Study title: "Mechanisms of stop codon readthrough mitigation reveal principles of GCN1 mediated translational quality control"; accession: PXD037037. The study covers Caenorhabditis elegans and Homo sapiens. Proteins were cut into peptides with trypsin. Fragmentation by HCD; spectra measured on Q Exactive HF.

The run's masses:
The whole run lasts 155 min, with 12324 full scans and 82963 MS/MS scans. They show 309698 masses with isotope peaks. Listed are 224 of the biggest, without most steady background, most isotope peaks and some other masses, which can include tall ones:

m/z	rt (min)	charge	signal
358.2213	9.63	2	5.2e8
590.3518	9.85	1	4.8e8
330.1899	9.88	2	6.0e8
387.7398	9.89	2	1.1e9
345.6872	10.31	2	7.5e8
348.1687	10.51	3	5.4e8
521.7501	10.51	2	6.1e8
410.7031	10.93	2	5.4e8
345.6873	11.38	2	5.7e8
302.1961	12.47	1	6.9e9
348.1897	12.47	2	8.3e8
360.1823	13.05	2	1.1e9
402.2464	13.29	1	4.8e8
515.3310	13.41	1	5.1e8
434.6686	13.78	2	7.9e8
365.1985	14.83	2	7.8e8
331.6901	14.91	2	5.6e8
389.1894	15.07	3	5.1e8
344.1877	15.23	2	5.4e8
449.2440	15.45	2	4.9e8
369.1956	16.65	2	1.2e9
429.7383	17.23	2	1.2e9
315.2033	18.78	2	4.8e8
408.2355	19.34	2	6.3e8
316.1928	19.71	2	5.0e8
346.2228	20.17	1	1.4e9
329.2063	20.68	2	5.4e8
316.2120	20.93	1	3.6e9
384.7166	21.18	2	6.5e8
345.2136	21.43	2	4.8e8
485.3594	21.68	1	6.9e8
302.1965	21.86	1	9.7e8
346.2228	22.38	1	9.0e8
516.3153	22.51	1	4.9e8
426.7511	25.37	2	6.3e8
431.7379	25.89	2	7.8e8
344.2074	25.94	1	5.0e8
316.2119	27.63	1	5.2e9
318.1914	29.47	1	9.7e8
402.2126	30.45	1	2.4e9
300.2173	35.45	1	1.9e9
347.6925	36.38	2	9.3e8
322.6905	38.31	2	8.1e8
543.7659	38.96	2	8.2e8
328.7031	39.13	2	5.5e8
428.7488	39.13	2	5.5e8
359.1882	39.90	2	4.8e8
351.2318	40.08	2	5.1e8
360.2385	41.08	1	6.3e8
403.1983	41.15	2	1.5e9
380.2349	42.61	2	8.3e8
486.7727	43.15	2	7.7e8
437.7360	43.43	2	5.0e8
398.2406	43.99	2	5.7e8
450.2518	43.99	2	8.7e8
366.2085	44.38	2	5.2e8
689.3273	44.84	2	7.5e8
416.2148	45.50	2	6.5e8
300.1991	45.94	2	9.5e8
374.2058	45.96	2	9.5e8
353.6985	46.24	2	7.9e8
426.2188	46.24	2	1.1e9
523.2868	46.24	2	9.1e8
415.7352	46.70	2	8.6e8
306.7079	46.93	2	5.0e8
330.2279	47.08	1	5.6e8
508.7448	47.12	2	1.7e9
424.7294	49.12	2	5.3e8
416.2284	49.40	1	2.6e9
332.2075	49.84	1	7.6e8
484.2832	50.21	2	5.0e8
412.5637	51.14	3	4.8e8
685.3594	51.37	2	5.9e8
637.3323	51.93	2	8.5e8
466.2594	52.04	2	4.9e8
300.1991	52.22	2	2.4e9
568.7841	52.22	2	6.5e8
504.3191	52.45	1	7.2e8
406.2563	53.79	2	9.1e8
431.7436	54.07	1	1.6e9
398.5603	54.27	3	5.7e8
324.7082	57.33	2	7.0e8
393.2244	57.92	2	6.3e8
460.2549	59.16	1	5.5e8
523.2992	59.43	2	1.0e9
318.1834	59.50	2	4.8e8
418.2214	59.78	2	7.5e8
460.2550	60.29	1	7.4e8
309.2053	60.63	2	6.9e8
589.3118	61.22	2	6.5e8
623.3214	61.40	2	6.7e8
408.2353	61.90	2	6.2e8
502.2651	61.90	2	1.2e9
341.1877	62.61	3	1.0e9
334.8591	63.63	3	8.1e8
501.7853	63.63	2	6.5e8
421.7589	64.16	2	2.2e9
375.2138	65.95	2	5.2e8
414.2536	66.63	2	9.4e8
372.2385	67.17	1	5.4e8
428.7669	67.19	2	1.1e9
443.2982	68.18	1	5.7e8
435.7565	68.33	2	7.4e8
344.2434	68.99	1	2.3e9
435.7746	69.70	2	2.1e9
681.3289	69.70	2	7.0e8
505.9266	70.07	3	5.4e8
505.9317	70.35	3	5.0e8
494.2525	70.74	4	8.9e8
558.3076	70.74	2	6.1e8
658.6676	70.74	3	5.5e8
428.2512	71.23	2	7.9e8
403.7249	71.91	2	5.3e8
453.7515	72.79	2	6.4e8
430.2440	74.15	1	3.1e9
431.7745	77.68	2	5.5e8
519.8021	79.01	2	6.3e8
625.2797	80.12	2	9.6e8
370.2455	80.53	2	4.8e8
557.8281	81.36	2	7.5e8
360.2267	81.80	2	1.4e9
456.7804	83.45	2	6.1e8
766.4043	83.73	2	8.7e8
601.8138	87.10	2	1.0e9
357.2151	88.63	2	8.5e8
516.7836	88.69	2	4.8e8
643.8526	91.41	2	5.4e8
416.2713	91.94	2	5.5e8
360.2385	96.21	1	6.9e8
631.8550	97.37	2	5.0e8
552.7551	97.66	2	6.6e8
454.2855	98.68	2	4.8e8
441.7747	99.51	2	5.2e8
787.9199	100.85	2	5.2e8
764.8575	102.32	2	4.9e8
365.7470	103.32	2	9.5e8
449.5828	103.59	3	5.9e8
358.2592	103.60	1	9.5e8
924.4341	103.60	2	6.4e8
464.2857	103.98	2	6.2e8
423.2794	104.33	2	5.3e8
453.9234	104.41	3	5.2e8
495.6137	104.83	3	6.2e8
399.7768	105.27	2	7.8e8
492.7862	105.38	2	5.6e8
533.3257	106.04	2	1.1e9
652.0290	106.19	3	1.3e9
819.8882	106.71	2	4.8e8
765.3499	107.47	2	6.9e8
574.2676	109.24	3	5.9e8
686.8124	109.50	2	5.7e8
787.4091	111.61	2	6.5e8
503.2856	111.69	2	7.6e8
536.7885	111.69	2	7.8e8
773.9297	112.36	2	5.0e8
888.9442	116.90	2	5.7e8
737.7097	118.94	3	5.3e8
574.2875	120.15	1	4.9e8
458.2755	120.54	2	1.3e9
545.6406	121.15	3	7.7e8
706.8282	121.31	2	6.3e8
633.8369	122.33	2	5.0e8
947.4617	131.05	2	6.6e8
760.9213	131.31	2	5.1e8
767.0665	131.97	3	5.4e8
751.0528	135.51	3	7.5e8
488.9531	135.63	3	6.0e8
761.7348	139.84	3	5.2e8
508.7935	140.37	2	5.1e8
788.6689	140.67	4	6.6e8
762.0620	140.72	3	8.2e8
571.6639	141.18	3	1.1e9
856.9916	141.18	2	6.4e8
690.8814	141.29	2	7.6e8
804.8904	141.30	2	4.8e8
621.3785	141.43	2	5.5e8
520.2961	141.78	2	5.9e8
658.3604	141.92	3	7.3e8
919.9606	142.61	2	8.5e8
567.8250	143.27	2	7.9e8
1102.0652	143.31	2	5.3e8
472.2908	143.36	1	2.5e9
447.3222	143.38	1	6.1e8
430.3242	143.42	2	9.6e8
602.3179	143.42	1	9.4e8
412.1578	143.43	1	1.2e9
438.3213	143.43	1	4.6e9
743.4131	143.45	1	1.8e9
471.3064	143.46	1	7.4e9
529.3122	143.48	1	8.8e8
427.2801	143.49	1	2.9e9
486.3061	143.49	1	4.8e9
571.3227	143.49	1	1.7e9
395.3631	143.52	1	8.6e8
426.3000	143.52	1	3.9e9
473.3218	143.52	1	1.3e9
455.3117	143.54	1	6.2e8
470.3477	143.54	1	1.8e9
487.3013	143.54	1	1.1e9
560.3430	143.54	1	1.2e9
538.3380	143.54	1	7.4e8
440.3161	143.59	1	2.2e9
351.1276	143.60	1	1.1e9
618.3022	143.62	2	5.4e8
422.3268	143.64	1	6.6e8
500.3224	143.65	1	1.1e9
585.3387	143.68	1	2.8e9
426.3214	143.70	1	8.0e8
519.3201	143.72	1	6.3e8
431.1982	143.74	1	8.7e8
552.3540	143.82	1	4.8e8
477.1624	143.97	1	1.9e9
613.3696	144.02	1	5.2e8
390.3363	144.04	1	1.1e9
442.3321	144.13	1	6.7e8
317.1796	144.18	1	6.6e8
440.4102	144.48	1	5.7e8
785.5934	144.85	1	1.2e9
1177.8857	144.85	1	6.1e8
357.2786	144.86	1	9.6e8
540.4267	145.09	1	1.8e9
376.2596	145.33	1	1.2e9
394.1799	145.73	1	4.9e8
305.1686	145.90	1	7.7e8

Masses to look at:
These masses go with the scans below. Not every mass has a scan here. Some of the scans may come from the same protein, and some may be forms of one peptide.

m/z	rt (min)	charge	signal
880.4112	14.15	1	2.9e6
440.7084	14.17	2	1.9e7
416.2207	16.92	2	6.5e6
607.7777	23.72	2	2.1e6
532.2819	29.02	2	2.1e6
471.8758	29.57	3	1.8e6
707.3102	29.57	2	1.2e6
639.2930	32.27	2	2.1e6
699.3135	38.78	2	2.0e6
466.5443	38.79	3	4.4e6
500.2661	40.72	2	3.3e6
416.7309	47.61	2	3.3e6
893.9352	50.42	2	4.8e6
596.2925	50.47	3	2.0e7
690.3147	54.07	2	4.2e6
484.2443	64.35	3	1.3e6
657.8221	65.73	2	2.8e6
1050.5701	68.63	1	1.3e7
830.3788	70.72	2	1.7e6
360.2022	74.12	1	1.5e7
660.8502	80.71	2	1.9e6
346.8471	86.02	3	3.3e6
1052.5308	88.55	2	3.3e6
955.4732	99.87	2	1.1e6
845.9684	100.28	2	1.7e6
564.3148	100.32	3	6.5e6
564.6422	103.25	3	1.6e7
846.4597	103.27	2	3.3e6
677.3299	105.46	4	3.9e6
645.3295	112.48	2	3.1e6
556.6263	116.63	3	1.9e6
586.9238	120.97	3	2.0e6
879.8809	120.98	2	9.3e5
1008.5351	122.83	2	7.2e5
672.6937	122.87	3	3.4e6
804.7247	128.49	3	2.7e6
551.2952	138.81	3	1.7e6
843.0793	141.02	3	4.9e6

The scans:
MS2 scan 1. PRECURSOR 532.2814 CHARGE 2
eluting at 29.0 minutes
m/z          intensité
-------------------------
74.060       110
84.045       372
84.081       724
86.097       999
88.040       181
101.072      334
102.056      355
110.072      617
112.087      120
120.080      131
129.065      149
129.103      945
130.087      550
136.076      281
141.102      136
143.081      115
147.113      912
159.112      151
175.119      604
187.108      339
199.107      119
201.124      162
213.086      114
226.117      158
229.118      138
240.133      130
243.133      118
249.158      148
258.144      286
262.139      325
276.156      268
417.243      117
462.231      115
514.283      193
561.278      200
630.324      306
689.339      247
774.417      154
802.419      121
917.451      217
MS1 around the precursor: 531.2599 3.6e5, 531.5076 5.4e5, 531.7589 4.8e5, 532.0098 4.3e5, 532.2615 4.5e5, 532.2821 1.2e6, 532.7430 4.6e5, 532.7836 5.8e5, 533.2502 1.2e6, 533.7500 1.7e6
Assigned peaks: none made
Proposed peptide: none found

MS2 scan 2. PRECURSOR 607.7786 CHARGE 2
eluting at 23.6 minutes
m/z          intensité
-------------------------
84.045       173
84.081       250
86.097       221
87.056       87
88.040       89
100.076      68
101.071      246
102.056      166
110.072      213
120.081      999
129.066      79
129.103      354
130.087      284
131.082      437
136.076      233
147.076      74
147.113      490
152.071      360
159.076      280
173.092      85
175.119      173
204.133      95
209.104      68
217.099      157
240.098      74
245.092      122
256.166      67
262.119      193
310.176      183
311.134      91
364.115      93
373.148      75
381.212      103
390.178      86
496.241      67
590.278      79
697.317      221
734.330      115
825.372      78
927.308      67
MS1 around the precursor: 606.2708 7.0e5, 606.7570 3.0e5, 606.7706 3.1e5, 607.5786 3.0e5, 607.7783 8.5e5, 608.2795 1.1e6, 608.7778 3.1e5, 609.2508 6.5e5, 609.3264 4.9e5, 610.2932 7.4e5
Assigned peaks:
147.113	y1 +K
310.176	y2 +Y
381.212	y3 +A
496.241	y4 +D
697.317	y6 +SN
825.372	y7 +Q
262.119	b2 +FN
390.178	b3 +Q
129.103	y1-18
130.087	y1-17
245.092	b2-17
373.148	b3-17
84.045	imm. Q-17
84.081	imm. K-17
87.056	imm. N
88.040	imm. D
101.071	imm. Q
120.081	imm. F
136.076	imm. Y
Proposed peptide: FNQQSNDAYK
Assignment confidence: 99%

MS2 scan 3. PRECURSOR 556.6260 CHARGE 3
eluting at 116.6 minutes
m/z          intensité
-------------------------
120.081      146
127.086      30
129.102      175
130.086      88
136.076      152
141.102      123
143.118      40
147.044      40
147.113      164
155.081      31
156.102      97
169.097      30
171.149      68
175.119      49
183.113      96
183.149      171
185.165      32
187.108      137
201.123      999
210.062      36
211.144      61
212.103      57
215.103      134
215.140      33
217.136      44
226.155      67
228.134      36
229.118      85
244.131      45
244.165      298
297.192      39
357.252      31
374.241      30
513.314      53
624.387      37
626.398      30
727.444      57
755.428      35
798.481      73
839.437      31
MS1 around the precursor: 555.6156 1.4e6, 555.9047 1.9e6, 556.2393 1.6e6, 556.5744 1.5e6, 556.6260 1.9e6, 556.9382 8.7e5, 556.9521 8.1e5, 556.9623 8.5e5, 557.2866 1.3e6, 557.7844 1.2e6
Assigned peaks:
147.113	y1 +K
374.241	y3 +NL
244.165	y4^2+ +I
624.387	y5 +H
755.428	y6 +M
212.103	b3 +GGP
129.102	y1-18
130.086	y1-17
Proposed peptide: GGPILNDM(ox)VMHINLK
Assignment confidence: 80%
Other candidates: GGPILNDMVM(ox)HINLK [5%]
The peaks do not settle the modification site.

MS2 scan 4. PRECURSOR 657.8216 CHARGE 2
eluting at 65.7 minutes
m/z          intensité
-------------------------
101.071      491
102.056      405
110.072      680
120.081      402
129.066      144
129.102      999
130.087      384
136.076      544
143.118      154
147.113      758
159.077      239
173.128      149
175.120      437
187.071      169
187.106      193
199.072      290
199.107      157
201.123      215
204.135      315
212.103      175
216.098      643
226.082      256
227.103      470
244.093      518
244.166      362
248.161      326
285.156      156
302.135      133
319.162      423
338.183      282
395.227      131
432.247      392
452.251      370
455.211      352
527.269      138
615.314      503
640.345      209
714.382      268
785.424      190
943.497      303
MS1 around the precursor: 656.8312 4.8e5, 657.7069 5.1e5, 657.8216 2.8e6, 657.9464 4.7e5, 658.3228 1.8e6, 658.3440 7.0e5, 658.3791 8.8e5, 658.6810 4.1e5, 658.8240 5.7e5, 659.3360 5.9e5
Assigned peaks:
147.113	y1 +K
248.161	y2 +T
395.227	y3 +F
452.251	y4 +G
615.314	y5 +Y
714.382	y6 +V
785.424	y7 +A
943.497	y9 +GT
244.093	b2 +NE
129.102	y1-18
130.087	y1-17
527.269	y10-18^2+
226.082	b2-18
216.098	a2
159.077	internal-GT
101.071	imm. Q
102.056	imm. E
120.081	imm. F
136.076	imm. Y
Proposed peptide: NEQGTAVYGFTK
Assignment confidence: 99%

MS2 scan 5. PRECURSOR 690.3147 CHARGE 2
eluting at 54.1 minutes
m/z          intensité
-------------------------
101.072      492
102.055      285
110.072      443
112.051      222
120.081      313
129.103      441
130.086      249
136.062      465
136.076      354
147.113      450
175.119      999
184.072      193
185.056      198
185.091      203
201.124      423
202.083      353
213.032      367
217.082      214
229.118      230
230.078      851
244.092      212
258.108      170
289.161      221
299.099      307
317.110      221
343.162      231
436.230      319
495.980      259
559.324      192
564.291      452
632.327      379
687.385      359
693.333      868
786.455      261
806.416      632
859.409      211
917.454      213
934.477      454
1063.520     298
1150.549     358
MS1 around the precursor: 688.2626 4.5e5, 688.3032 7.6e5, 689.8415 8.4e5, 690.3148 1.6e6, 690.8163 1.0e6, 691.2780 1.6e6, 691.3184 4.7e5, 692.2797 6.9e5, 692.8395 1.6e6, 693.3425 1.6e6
Assigned peaks:
175.119	y1 +R
289.161	y2 +N
436.230	y3 +F
564.291	y4 +Q
693.333	y5 +E
806.416	y6 +I
934.477	y7 +Q
1063.520	y8 +E
1150.549	y9 +S
230.078	b2 +ND
317.110	b3 +S
917.454	y7-17
299.099	b3-18
202.083	a2
217.082	internal-SE
258.108	internal-EQ
101.072	imm. Q
102.055	imm. E
120.081	imm. F
Proposed peptide: NDSEQIEQFNR
Assignment confidence: 99%

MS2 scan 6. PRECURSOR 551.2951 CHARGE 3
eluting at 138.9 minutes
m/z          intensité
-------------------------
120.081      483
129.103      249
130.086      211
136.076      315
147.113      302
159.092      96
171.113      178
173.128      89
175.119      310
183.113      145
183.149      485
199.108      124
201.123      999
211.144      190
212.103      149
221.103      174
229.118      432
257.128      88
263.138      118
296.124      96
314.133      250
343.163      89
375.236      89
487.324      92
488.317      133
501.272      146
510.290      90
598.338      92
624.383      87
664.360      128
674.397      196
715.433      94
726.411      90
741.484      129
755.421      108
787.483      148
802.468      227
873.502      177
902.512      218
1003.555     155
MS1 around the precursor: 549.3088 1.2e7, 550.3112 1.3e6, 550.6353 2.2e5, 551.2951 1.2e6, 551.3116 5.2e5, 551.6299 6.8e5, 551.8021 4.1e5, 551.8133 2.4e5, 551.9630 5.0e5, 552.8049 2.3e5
Assigned peaks:
147.113	y1 +K
487.324	y4 +INL
624.383	y5 +H
755.421	y6 +M
212.103	b3 +GGP
129.103	y1-18
130.086	y1-17
Proposed peptide: GGPILNDMVMHINLK
Assignment confidence: 90%

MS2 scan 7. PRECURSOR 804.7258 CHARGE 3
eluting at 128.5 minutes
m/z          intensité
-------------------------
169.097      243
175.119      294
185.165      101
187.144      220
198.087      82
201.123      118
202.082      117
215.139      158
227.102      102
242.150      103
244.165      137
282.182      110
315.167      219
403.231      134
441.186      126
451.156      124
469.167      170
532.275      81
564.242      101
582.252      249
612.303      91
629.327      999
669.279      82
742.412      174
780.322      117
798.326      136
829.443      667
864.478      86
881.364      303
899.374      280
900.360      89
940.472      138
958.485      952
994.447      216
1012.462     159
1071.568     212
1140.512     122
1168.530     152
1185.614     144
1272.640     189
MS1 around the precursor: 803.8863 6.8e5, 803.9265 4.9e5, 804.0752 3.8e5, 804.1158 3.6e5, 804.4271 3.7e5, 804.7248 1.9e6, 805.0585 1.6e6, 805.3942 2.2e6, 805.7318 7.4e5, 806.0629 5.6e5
Assigned peaks:
175.119	y1 +R
403.231	y3 +VE
532.275	y4 +E
629.327	y5 +P
315.167	y5^2+
742.412	y6 +L
829.443	y7 +S
958.485	y8 +E
1071.568	y9 +I
1185.614	y10 +N
1272.640	y11 +S
469.167	b4
582.252	b5 +I
669.279	b6 +S
798.326	b7 +E
899.374	b8 +T
1012.462	b9 +L
1140.512	b10 +Q
612.303	y5-17
940.472	y8-18
451.156	b4-18
564.242	b5-18
780.322	b7-18
881.364	b8-18
441.186	b8-18^2+
994.447	b9-18
187.144	internal-TL-28
201.123	internal-IS
202.082	internal-SN
215.139	internal-TL
227.102	internal-PE
242.150	internal-LQ
Proposed peptide: ESHDISETLQSNIESLPEVER
Assignment confidence: 99%

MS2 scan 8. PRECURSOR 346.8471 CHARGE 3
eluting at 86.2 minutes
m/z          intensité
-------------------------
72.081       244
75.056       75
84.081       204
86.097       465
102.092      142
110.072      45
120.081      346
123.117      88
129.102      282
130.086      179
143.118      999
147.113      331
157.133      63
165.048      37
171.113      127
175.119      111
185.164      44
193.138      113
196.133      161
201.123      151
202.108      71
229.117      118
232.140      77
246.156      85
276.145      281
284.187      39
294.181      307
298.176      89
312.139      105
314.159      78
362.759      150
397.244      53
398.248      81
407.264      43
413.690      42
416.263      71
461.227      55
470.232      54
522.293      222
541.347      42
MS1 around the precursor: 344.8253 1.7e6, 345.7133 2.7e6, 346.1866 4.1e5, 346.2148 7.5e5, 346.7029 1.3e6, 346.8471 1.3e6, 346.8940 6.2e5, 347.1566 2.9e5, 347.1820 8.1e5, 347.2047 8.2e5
Assigned peaks: none made
Proposed peptide: unassigned

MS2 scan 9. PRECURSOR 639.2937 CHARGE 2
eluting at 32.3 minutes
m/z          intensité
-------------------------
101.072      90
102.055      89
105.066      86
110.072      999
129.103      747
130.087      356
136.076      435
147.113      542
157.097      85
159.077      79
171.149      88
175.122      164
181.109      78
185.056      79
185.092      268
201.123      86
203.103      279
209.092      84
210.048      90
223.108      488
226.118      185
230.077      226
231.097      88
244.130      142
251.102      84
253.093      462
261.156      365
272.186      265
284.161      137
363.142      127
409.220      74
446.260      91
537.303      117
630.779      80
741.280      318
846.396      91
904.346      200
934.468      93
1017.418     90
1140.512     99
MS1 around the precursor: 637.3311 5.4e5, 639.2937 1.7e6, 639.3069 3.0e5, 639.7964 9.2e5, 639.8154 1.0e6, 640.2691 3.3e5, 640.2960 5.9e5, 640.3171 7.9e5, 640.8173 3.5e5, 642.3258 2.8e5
Assigned peaks:
147.113	y1 +K
261.156	y2 +N
537.303	y4 +YL
1140.512	y10
253.093	b2 +HD
741.280	b7
904.346	b8 +Y
1017.418	b9 +L
129.103	y1-18
130.087	y1-17
244.130	y2-17
363.142	b3-18
630.779	p-17^2+
159.077	internal-SA
101.072	imm. Q
110.072	imm. H
136.076	imm. Y
Proposed peptide: HDQSASDYLNK
Assignment confidence: 99%

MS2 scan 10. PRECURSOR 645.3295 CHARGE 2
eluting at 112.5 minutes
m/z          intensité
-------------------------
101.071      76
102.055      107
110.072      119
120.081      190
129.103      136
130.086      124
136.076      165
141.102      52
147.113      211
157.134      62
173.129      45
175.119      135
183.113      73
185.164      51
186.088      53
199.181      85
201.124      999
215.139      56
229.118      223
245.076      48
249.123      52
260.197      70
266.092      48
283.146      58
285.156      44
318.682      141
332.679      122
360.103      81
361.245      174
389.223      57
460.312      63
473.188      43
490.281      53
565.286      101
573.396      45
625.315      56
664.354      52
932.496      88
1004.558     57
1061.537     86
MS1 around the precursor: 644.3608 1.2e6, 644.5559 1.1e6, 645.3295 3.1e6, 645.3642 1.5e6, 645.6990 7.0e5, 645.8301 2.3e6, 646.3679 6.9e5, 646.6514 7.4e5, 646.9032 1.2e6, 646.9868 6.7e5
Assigned peaks:
147.113	y1 +K
260.197	y2 +L
361.245	y3 +T
460.312	y4 +V
573.396	y5 +L
932.496	y8 +DED
1061.537	y9 +E
229.118	b2 +DL
473.188	b4 +ED
129.103	y1-18
130.086	y1-17
201.124	a2
215.139	internal-TL
245.076	internal-ED
360.103	internal-DED
102.055	imm. E
Proposed peptide: DLEDEDLVTLK
Assignment confidence: 99%

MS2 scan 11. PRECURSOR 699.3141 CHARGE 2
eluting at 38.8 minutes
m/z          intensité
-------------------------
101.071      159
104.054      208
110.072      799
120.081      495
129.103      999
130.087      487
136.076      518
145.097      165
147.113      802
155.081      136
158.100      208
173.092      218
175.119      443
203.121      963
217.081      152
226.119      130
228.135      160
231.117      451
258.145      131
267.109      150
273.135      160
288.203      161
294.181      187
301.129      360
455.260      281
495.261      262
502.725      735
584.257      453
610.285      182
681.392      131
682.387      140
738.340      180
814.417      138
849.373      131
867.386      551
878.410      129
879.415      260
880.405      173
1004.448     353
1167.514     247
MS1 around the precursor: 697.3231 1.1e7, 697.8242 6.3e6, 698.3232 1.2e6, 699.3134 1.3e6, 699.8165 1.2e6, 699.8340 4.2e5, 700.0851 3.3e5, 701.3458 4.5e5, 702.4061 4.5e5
Assigned peaks:
147.113	y1 +K
294.181	y2 +F
495.261	y5 +GSG
610.285	y6 +D
738.340	y7 +Q
867.386	y8 +E
1004.448	y9 +H
502.725	y9^2+
1167.514	y10 +Y
584.257	y10^2+
231.117	b2 +MV
129.103	y1-18
130.087	y1-17
849.373	y8-18
203.121	a2
267.109	internal-HE
273.135	internal-YH-28
301.129	internal-YH
101.071	imm. Q
104.054	imm. M
110.072	imm. H
120.081	imm. F
136.076	imm. Y
Proposed peptide: MVYHEQDGSGFK
Assignment confidence: 99%

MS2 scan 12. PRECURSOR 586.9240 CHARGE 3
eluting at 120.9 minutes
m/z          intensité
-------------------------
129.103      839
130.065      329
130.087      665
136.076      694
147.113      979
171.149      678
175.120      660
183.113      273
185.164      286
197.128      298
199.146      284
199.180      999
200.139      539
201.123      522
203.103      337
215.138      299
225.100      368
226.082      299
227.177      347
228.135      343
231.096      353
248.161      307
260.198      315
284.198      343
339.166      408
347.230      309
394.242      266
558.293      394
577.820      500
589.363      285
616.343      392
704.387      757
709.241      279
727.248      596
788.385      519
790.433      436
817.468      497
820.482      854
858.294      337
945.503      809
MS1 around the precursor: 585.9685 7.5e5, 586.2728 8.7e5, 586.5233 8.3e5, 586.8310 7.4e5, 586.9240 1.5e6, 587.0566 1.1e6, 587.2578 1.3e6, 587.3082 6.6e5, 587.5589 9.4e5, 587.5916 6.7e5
Assigned peaks:
147.113	y1 +K
248.161	y2 +T
558.293	y4 +YF
788.385	y6 +TE
727.248	b6
858.294	b7 +M
129.103	y1-18
130.087	y1-17
709.241	b6-18
136.076	imm. Y
Proposed peptide: EDHTEDMLTEYFTK
Assignment confidence: 90%

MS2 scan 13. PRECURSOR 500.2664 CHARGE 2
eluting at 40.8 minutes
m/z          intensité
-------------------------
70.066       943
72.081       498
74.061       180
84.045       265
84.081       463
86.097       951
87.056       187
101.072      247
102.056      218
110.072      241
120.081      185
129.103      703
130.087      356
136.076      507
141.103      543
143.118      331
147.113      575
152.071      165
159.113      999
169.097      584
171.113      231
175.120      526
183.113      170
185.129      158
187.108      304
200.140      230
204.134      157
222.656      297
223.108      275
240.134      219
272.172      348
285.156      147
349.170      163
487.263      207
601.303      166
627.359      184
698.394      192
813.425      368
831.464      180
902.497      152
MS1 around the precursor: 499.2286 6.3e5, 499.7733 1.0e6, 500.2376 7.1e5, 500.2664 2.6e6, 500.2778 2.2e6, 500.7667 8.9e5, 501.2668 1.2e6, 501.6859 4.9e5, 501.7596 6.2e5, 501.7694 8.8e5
Assigned peaks:
175.120	y1 +R
627.359	y6
698.394	y7 +A
813.425	y8 +D
187.108	b2 +SV
169.097	b2-18
159.113	a2
185.129	internal-LA
70.066	imm. P
72.081	imm. V
86.097	imm. L/I
87.056	imm. N
Proposed peptide: SVDANGPLAR
Assignment confidence: 90%

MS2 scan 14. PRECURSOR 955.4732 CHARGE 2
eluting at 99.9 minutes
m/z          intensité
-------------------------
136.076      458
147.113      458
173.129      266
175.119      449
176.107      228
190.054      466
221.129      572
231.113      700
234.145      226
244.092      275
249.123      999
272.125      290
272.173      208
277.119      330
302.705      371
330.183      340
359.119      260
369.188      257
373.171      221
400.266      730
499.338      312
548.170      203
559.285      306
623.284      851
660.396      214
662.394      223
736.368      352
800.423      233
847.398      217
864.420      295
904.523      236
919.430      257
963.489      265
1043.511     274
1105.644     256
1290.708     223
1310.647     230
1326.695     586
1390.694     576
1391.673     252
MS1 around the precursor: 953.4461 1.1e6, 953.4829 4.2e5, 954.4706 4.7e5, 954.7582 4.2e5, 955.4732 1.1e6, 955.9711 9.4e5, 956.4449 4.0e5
Assigned peaks:
147.113	y1 +K
234.145	y2 +S
623.284	y6
736.368	y7 +I
864.420	y8 +Q
963.489	y9 +V
1390.694	y13
249.123	b2 +FT
559.285	y6-64
800.423	y8-64
847.398	y8-17
231.113	b2-18
330.183	b3-18
1326.695	b13-18
221.129	a2
272.125	internal-VGD
373.171	internal-TVGD
Proposed peptide: FTVGDPTTQVQIGAM(ox)NSK
Assignment confidence: 90%

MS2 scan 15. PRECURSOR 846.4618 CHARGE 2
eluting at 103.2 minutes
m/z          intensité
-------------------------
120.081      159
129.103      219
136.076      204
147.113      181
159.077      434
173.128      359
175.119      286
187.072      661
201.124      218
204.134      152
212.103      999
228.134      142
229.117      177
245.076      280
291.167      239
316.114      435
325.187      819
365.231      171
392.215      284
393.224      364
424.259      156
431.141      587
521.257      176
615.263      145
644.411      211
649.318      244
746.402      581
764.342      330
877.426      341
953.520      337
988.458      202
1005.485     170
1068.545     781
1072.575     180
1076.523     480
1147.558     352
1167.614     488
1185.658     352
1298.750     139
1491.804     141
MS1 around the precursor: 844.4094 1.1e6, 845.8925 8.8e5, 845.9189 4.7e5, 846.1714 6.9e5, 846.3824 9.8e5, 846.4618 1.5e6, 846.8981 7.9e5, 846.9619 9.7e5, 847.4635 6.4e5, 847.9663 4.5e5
Assigned peaks:
175.119	y1 +R
644.411	y6
953.520	y9 +GHD
1068.545	y10 +N(deam)
1167.614	y11 +V
1491.804	y14 +PNI
746.402	y14^2+
201.124	b2 +TV
173.128	a2
325.187	internal-PNI
424.259	internal-VPNI
Proposed peptide: TVPNIVN(deam)GHDVGVLTR
Assignment confidence: 90%

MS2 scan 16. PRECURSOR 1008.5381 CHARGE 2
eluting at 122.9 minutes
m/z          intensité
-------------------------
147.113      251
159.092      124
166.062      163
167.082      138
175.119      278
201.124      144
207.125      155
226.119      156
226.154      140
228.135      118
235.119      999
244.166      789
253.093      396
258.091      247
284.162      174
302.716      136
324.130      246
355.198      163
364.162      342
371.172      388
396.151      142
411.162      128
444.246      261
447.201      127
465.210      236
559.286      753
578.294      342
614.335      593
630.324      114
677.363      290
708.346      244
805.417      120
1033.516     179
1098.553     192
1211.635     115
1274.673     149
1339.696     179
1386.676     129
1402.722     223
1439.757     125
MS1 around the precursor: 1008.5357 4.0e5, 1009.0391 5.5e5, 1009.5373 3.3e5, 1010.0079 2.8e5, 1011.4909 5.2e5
Assigned peaks:
147.113	y1 +K
244.166	y2 +P
614.335	y5 +PC(cam)I
1098.553	y9
1211.635	y10 +L
1339.696	y11 +Q
235.119	b2 +PH
364.162	b3 +E
465.210	b4 +T
578.294	b5 +L
677.363	b6 +V
805.417	b7 +Q
1033.516	b9 +LD
1274.673	b11 +LQ
1402.722	b12 +Q
226.154	y2-18
447.201	b4-18
207.125	a2
226.119	internal-QP
228.135	internal-VQ
258.091	internal-PC(cam)
371.172	internal-PC(cam)I
Proposed peptide: PHETLVQLDLQQPC(cam)IPK
Assignment confidence: 99%

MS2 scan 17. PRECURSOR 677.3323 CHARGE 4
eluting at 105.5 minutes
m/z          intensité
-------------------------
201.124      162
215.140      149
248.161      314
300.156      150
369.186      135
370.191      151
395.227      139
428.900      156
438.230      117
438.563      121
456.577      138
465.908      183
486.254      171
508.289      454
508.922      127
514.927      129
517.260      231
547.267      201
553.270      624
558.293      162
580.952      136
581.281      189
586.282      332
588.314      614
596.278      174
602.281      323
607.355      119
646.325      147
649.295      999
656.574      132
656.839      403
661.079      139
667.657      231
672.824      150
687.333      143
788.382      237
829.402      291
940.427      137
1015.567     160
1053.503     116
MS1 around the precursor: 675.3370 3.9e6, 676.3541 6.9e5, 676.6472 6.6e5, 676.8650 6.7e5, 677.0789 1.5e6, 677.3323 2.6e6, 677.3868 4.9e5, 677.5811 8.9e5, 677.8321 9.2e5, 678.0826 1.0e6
Assigned peaks:
248.161	y2 +TK
395.227	y3 +F
558.293	y4 +Y
687.333	y5 +E
788.382	y6 +T
588.314	b10^2+
656.839	b11^2+ +H
438.230	b11^3+
514.927	b13^3+ +TE
829.402	b14^2+ +D
553.270	b14^3+
602.281	b15^3+ +M(ox)
661.079	p-64^4+
672.824	p-17^4+
438.563	b11^3+ isotope
Proposed peptide: RLYVSGVREDHTEDM(ox)LTEYFTK at M+1
Assignment confidence: 90%

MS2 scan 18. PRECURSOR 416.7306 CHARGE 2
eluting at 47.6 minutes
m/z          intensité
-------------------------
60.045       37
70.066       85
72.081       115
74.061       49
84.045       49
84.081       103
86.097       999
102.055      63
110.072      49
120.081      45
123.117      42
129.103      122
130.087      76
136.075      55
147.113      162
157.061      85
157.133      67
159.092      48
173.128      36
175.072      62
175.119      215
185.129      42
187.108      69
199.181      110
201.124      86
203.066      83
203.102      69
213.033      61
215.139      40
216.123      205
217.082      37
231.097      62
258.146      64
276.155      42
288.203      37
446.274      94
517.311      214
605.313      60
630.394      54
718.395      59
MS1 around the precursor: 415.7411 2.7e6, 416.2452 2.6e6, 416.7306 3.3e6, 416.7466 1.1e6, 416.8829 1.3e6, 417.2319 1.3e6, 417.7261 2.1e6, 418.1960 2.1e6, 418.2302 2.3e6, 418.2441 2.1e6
Assigned peaks:
175.119	y1 +R
446.274	y4 +SIA
517.311	y5 +A
630.394	y6 +I
203.066	b2 +SD
60.045	a1
175.072	a2
157.133	internal-IA-28
173.128	internal-SI-28
185.129	internal-IA
201.124	internal-SI
86.097	imm. L/I
Proposed peptide: SDIASIAR
Assignment confidence: 98%

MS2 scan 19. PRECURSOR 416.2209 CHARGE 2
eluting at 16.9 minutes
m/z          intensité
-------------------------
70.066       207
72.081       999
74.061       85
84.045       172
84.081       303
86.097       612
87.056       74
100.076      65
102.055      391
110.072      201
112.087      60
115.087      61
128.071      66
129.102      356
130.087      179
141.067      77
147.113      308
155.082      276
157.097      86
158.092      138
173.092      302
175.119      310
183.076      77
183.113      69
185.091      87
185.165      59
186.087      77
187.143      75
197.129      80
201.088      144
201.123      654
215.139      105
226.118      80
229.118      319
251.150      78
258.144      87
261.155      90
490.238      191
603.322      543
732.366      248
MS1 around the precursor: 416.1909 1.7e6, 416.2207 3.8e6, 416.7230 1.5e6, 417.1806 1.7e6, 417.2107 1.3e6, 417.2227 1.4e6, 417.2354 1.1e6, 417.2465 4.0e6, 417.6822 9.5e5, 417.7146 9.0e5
Assigned peaks:
175.119	y1 +R
490.238	y4 +NNS
603.322	y5 +L
732.366	y6 +E
229.118	b2 +VE
158.092	y1-17
201.123	a2
72.081	imm. V
84.045	imm. E-18
86.097	imm. L/I
87.056	imm. N
102.055	imm. E
112.087	imm. R-17
Proposed peptide: VELNNSR
Assignment confidence: 75%

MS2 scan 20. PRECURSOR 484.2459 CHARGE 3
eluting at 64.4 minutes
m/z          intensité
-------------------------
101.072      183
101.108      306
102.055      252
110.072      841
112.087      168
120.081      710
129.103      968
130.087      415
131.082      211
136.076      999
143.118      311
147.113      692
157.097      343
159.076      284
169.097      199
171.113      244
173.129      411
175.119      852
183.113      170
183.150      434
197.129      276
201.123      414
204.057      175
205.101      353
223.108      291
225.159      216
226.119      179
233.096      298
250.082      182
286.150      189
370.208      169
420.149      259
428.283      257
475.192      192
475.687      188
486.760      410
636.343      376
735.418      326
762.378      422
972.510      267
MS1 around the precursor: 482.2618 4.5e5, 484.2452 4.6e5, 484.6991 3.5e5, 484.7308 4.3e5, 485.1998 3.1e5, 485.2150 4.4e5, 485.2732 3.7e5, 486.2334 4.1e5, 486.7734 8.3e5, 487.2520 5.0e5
Assigned peaks:
175.119	y1 +R
762.378	y6
972.510	y8 +PI
486.760	y8^2+
201.123	b2 +LS
183.113	b2-18
173.129	a2
101.108	imm. K
102.055	imm. E
112.087	imm. R-17
136.076	imm. Y
Proposed peptide: LSYDPIDETNKR
Assignment confidence: 90%

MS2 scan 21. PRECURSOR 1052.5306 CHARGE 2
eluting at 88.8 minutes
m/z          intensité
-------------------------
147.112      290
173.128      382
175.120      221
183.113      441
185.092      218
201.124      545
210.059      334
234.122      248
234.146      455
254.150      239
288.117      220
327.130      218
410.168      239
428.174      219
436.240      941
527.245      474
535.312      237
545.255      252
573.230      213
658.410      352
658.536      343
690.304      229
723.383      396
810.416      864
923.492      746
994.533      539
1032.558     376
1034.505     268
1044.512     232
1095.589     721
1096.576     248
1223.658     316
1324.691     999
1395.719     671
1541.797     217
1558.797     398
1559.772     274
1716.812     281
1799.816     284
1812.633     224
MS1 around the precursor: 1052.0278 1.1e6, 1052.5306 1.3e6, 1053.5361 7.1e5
Assigned peaks: none made
Proposed peptide: no peptide assigned
Some peaks fit a peptide that may have been co-isolated: VTADGTYATQTALSSTVTTSK [z=2] - y1 147.112, b2 201.124, y2 234.146, y4 436.240, y5 535.312, b6 545.255, y8 810.416, y11 1095.589, y13 1324.691, y15 1558.797

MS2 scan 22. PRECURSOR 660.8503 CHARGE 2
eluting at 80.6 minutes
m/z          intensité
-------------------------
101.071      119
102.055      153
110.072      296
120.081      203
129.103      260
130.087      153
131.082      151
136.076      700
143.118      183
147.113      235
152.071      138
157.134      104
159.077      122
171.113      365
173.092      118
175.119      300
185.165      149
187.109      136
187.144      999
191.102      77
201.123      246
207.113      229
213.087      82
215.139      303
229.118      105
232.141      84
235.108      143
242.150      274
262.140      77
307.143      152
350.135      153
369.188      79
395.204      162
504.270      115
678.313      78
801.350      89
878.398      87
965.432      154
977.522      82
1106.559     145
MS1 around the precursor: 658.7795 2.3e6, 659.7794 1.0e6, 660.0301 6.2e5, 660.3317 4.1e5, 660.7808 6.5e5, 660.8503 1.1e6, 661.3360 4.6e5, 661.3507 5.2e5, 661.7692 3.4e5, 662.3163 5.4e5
Assigned peaks:
147.113	y1 +K
262.140	y2 +D
504.270	y4 +IE
977.522	y9
1106.559	y10 +E
215.139	b2 +TI
129.103	y1-18
130.087	y1-17
187.144	a2
102.055	imm. E
Proposed peptide: TIETASTIIEDK
Assignment confidence: 90%
Probably mixed in: VAALSAELEEC(cam)K [z=2] - b2 171.113, b3 242.150, y2 307.143, y5 678.313, y7 878.398, y8 965.432

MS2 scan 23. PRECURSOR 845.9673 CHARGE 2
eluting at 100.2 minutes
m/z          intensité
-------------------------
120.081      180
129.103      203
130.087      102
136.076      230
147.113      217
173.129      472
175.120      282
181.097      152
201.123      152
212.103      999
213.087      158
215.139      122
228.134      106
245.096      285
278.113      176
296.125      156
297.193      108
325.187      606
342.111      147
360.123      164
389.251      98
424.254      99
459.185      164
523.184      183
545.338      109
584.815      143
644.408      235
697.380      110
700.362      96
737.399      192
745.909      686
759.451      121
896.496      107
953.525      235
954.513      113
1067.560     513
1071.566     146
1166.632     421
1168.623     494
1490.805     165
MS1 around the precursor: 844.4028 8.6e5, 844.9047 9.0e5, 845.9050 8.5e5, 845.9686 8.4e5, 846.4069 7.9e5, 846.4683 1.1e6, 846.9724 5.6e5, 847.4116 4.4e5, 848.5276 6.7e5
Against scan 15, this peptide measures about 0.99 Da lighter. Recurring here: that scan's b2, y1, y6 and y9. Shifted by that mass, divided by the ion's charge: scan 15's y10 to 1067.560, y11 to 1166.632, y14 to 1490.805, y14^2+ to 745.909.
Assigned peaks:
175.120	y1 +R
389.251	y3 +LT
545.338	y5 +GV
644.408	y6 +V
896.496	y8 +HD
953.525	y9 +G
1067.560	y10 +N
1166.632	y11 +V
697.380	y13^2+ +NI
1490.805	y14 +P
745.909	y14^2+
201.123	b2 +TV
737.399	y14-17^2+
173.129	a2
325.187	internal-PNI
424.254	internal-VPNI
Proposed peptide: TVPNIVNGHDVGVLTR
Assignment confidence: 99%
Probably mixed in: M(ox)PDYPPEVQQLTEK [z=2] - y1 147.113, b2 245.096, b3 360.123, b4 523.184, y9 1071.566, y10 1168.623

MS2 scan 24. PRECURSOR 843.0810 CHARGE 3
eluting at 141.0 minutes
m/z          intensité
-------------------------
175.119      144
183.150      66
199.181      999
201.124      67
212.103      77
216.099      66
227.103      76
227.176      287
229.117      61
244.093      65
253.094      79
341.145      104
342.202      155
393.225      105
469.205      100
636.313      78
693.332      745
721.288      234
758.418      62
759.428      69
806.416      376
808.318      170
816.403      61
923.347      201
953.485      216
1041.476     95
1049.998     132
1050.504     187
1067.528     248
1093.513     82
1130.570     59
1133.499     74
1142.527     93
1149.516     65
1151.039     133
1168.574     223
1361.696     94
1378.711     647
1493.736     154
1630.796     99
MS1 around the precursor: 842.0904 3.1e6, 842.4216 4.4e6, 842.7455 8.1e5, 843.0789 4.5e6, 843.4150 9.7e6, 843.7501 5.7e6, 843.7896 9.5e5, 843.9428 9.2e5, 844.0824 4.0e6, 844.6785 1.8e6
Assigned peaks:
175.119	y1 +R
393.225	y3 +FA
636.313	y5 +NE
693.332	y6 +G
806.416	y7 +I
953.485	y8 +F
1067.528	y9 +N
1168.574	y10 +T
1378.711	y12 +PL
1493.736	y13 +D
1630.796	y14 +H
1049.998	y18^2+
1093.513	y19^2+ +S
1151.039	y20^2+ +D
227.176	b2 +LI
342.202	b3 +D
1149.516	b10
1050.504	y9-17
1361.696	y12-17
1142.527	y20-17^2+
199.181	a2
201.124	internal-ID-28
212.103	internal-PN
216.099	internal-TN
229.117	internal-ID
244.093	internal-NE
253.094	internal-HD
341.145	internal-PNE
469.205	internal-PNEQ
721.288	internal-PNEQHD
Proposed peptide: LIDSPNEQHDPLTNFIGNEFAR
Assignment confidence: 99%

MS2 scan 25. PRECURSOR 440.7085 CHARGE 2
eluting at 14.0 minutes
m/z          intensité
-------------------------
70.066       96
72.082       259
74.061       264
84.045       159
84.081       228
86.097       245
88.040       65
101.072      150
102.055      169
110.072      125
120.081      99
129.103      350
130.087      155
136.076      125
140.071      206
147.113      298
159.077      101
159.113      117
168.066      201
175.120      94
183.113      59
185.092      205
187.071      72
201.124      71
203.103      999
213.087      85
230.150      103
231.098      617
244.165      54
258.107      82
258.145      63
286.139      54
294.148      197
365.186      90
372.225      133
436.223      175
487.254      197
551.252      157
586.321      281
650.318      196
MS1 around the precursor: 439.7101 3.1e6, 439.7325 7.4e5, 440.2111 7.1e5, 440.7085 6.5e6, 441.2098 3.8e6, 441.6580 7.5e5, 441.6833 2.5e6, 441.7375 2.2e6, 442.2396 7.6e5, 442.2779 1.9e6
Assigned peaks:
147.113	y1 +K
294.148	y2 +M(ox)
365.186	y3 +A
436.223	y4 +A
551.252	y5 +D
650.318	y6 +V
231.098	b2 +TE
129.103	y1-18
130.087	y1-17
230.150	y2-64
372.225	y4-64
487.254	y5-64
586.321	y6-64
213.087	b2-18
74.061	a1
203.103	a2
159.077	internal-DA-28
187.071	internal-DA
258.107	internal-DAA
286.139	internal-VDA
72.082	imm. V
84.045	imm. E-18
84.081	imm. K-17
88.040	imm. D
102.055	imm. E
Proposed peptide: TEVDAAM(ox)K
Assignment confidence: 99%

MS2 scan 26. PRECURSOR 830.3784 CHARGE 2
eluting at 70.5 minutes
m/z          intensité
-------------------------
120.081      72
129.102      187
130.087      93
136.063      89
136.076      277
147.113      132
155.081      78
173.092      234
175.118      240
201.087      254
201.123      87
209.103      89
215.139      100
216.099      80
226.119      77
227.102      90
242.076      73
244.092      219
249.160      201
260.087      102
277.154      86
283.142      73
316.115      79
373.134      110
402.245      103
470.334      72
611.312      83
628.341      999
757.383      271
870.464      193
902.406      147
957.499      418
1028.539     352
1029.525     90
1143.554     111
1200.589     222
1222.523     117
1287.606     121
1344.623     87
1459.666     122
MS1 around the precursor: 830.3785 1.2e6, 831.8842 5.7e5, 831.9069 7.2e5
Assigned peaks:
175.118	y1 +R
402.245	y3 +NL
628.341	y5 +PE
757.383	y6 +E
870.464	y7 +L
957.499	y8 +S
1028.539	y9 +A
1143.554	y10 +D
1200.589	y11 +G
1287.606	y12 +S
1344.623	y13 +G
1459.666	y14 +N(deam)
201.087	b2 +AE
316.115	b3 +N(deam)
373.134	b4 +G
611.312	y5-17
173.092	a2
201.123	internal-SL
216.099	internal-EN-28
227.102	internal-EP
242.076	internal-N(deam)GS-18
244.092	internal-EN
260.087	internal-N(deam)GS
Proposed peptide: AEN(deam)GSGDASLEPENLR
Assignment confidence: 99%

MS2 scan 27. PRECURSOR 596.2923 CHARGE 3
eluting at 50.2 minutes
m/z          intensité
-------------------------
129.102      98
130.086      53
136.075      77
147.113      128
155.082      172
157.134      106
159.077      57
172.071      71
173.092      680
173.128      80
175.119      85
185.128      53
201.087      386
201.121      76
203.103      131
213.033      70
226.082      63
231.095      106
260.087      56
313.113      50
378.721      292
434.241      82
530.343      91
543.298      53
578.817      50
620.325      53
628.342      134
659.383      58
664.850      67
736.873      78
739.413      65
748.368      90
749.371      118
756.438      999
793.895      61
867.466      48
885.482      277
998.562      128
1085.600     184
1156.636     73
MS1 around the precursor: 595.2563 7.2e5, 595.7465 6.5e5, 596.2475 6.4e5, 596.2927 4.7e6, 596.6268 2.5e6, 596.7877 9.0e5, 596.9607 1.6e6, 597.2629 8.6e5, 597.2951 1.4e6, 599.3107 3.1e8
Assigned peaks:
147.113	y1 +K
530.343	y4 +NLR
659.383	y5 +E
756.438	y6 +P
378.721	y6^2+
885.482	y7 +E
998.562	y8 +L
1085.600	y9 +S
543.298	y9^2+
1156.636	y10 +A
578.817	y10^2+
664.850	y12^2+ +GD
736.873	y14^2+ +GS
793.895	y15^2+ +N
201.087	b2 +AE
129.102	y1-18
130.086	y1-17
739.413	y6-17
867.466	y7-18
434.241	y7-18^2+
173.092	a2
159.077	internal-AS
172.071	internal-NG
260.087	internal-SGD
Proposed peptide: AENGSGDASLEPENLRK
Assignment confidence: 99%

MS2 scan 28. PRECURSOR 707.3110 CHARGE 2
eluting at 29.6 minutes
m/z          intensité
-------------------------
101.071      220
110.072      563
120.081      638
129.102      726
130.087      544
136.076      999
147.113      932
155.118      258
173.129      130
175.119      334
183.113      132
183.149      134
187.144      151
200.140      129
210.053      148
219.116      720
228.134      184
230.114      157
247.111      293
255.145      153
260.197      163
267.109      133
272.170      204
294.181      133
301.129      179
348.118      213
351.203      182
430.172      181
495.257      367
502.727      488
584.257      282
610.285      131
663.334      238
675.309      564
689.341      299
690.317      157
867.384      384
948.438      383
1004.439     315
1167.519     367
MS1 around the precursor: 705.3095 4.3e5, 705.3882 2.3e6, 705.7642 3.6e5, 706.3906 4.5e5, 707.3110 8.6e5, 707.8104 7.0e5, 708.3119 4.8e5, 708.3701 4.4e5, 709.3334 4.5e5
Compared with scan 11, the neutral mass is about 15.99 Da heavier. The peaks in common include that scan's y2, y5, y6, y8, y9, y9^2+, y10 and y10^2+. Moved by the same mass: that scan's b2 to 247.111.
Assigned peaks:
147.113	y1 +K
294.181	y2 +F
351.203	y3 +G
495.257	y5 +GS
610.285	y6 +D
867.384	y8 +EQ
1004.439	y9 +H
502.727	y9^2+
1167.519	y10 +Y
584.257	y10^2+
247.111	b2 +M(ox)V
129.102	y1-18
130.087	y1-17
183.113	b2-64
219.116	a2
675.309	p-64^2+
267.109	internal-HE
301.129	internal-YH
430.172	internal-YHE
101.071	imm. Q
110.072	imm. H
120.081	imm. F
136.076	imm. Y
Proposed peptide: M(ox)VYHEQDGSGFK
Assignment confidence: 99%

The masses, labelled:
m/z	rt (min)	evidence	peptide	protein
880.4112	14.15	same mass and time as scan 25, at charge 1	TEVDAAM(ox)K	hrpa-1
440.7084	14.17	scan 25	TEVDAAM(ox)K	hrpa-1
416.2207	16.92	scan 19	VELNNSR (uncertain)	C23H3.2, if the peptide is right
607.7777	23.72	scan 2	FNQQSNDAYK	tag-196
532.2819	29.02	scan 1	no label	-
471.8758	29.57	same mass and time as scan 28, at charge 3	M(ox)VYHEQDGSGFK	pho-1
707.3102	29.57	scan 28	M(ox)VYHEQDGSGFK	pho-1
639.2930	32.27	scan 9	HDQSASDYLNK	ari-1.3
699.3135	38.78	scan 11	MVYHEQDGSGFK	pho-1
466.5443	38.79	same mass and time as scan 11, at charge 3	MVYHEQDGSGFK	pho-1
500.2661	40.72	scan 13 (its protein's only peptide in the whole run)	SVDANGPLAR	sup-17 (rests on one peptide)
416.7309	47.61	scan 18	SDIASIAR	alh-10
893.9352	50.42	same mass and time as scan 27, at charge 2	AENGSGDASLEPENLRK	hrpa-1
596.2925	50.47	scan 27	AENGSGDASLEPENLRK	hrpa-1
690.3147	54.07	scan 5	NDSEQIEQFNR	Cation efflux protein cytoplasmic domain-containing protein (Q5ZR77)
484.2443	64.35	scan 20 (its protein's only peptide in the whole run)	LSYDPIDETNKR	lgc-26 (rests on one peptide)
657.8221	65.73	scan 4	NEQGTAVYGFTK	tag-196
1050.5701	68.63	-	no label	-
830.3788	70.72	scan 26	AEN(deam)GSGDASLEPENLR	hrpa-1
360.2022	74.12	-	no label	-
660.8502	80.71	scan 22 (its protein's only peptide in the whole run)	TIETASTIIEDK	Histidine phosphatase family protein (Q9BL94) (rests on one peptide)
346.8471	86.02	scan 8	no label	-
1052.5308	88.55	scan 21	no label	-
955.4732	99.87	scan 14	FTVGDPTTQVQIGAM(ox)NSK	alh-10
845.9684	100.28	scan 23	TVPNIVNGHDVGVLTR	pho-1
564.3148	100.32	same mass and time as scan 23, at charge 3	TVPNIVNGHDVGVLTR	pho-1
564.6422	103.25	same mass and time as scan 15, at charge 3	TVPNIVN(deam)GHDVGVLTR	pho-1
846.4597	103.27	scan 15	TVPNIVN(deam)GHDVGVLTR	pho-1
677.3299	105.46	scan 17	RLYVSGVREDHTEDM(ox)LTEYFTK at M+1	hrpa-1
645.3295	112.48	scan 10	DLEDEDLVTLK	ari-1.3
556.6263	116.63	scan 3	GGPILNDM(ox)VMHINLK (site uncertain)	pho-1
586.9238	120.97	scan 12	EDHTEDMLTEYFTK	hrpa-1
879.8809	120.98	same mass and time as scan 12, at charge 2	EDHTEDMLTEYFTK	hrpa-1
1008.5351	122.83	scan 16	PHETLVQLDLQQPC(cam)IPK	C23H3.2
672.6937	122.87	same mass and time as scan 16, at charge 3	PHETLVQLDLQQPC(cam)IPK	C23H3.2
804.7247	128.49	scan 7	ESHDISETLQSNIESLPEVER	Cation efflux protein cytoplasmic domain-containing protein (Q5ZR77)
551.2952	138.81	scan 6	GGPILNDMVMHINLK	pho-1
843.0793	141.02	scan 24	LIDSPNEQHDPLTNFIGNEFAR	alh-10

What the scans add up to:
- Scans 2 and 4: 2 peptides of Cathepsin F (tag-196, O16454). These scans cover residues 44-53 and 211-222 of its 477 residues.
- Scans 3, 6, 11, 15, 23 and 28: 3 peptides of Intestinal acid phosphatase (pho-1, Q19076). These scans cover residues 262-277, 281-295 and 368-379 of its 449 residues.
- Scans 5 and 7: 2 peptides of Cation efflux protein cytoplasmic domain-containing protein (CELE_R02F11.3, Q5ZR77). These scans cover residues 97-107 and 449-469 of its 489 residues.
- Scans 9 and 10: 2 peptides of RBR-type E3 ubiquitin transferase (ari-1.3, O01963). These scans cover residues 33-43 and 447-457 of its 491 residues.
- Scans 12, 17, 25, 26 and 27: 5 peptides of Heterogeneous nuclear ribonucleoprotein A1 (hrpa-1, Q22037). These scans cover residues 8-24, 75-82 and 115-136 of its 346 residues.
- Scans 14, 18 and 24: 3 peptides of Aldehyde dehydrogenase domain-containing protein (alh-10, Q18822). These scans cover residues 17-38, 289-296 and 333-350 of its 506 residues.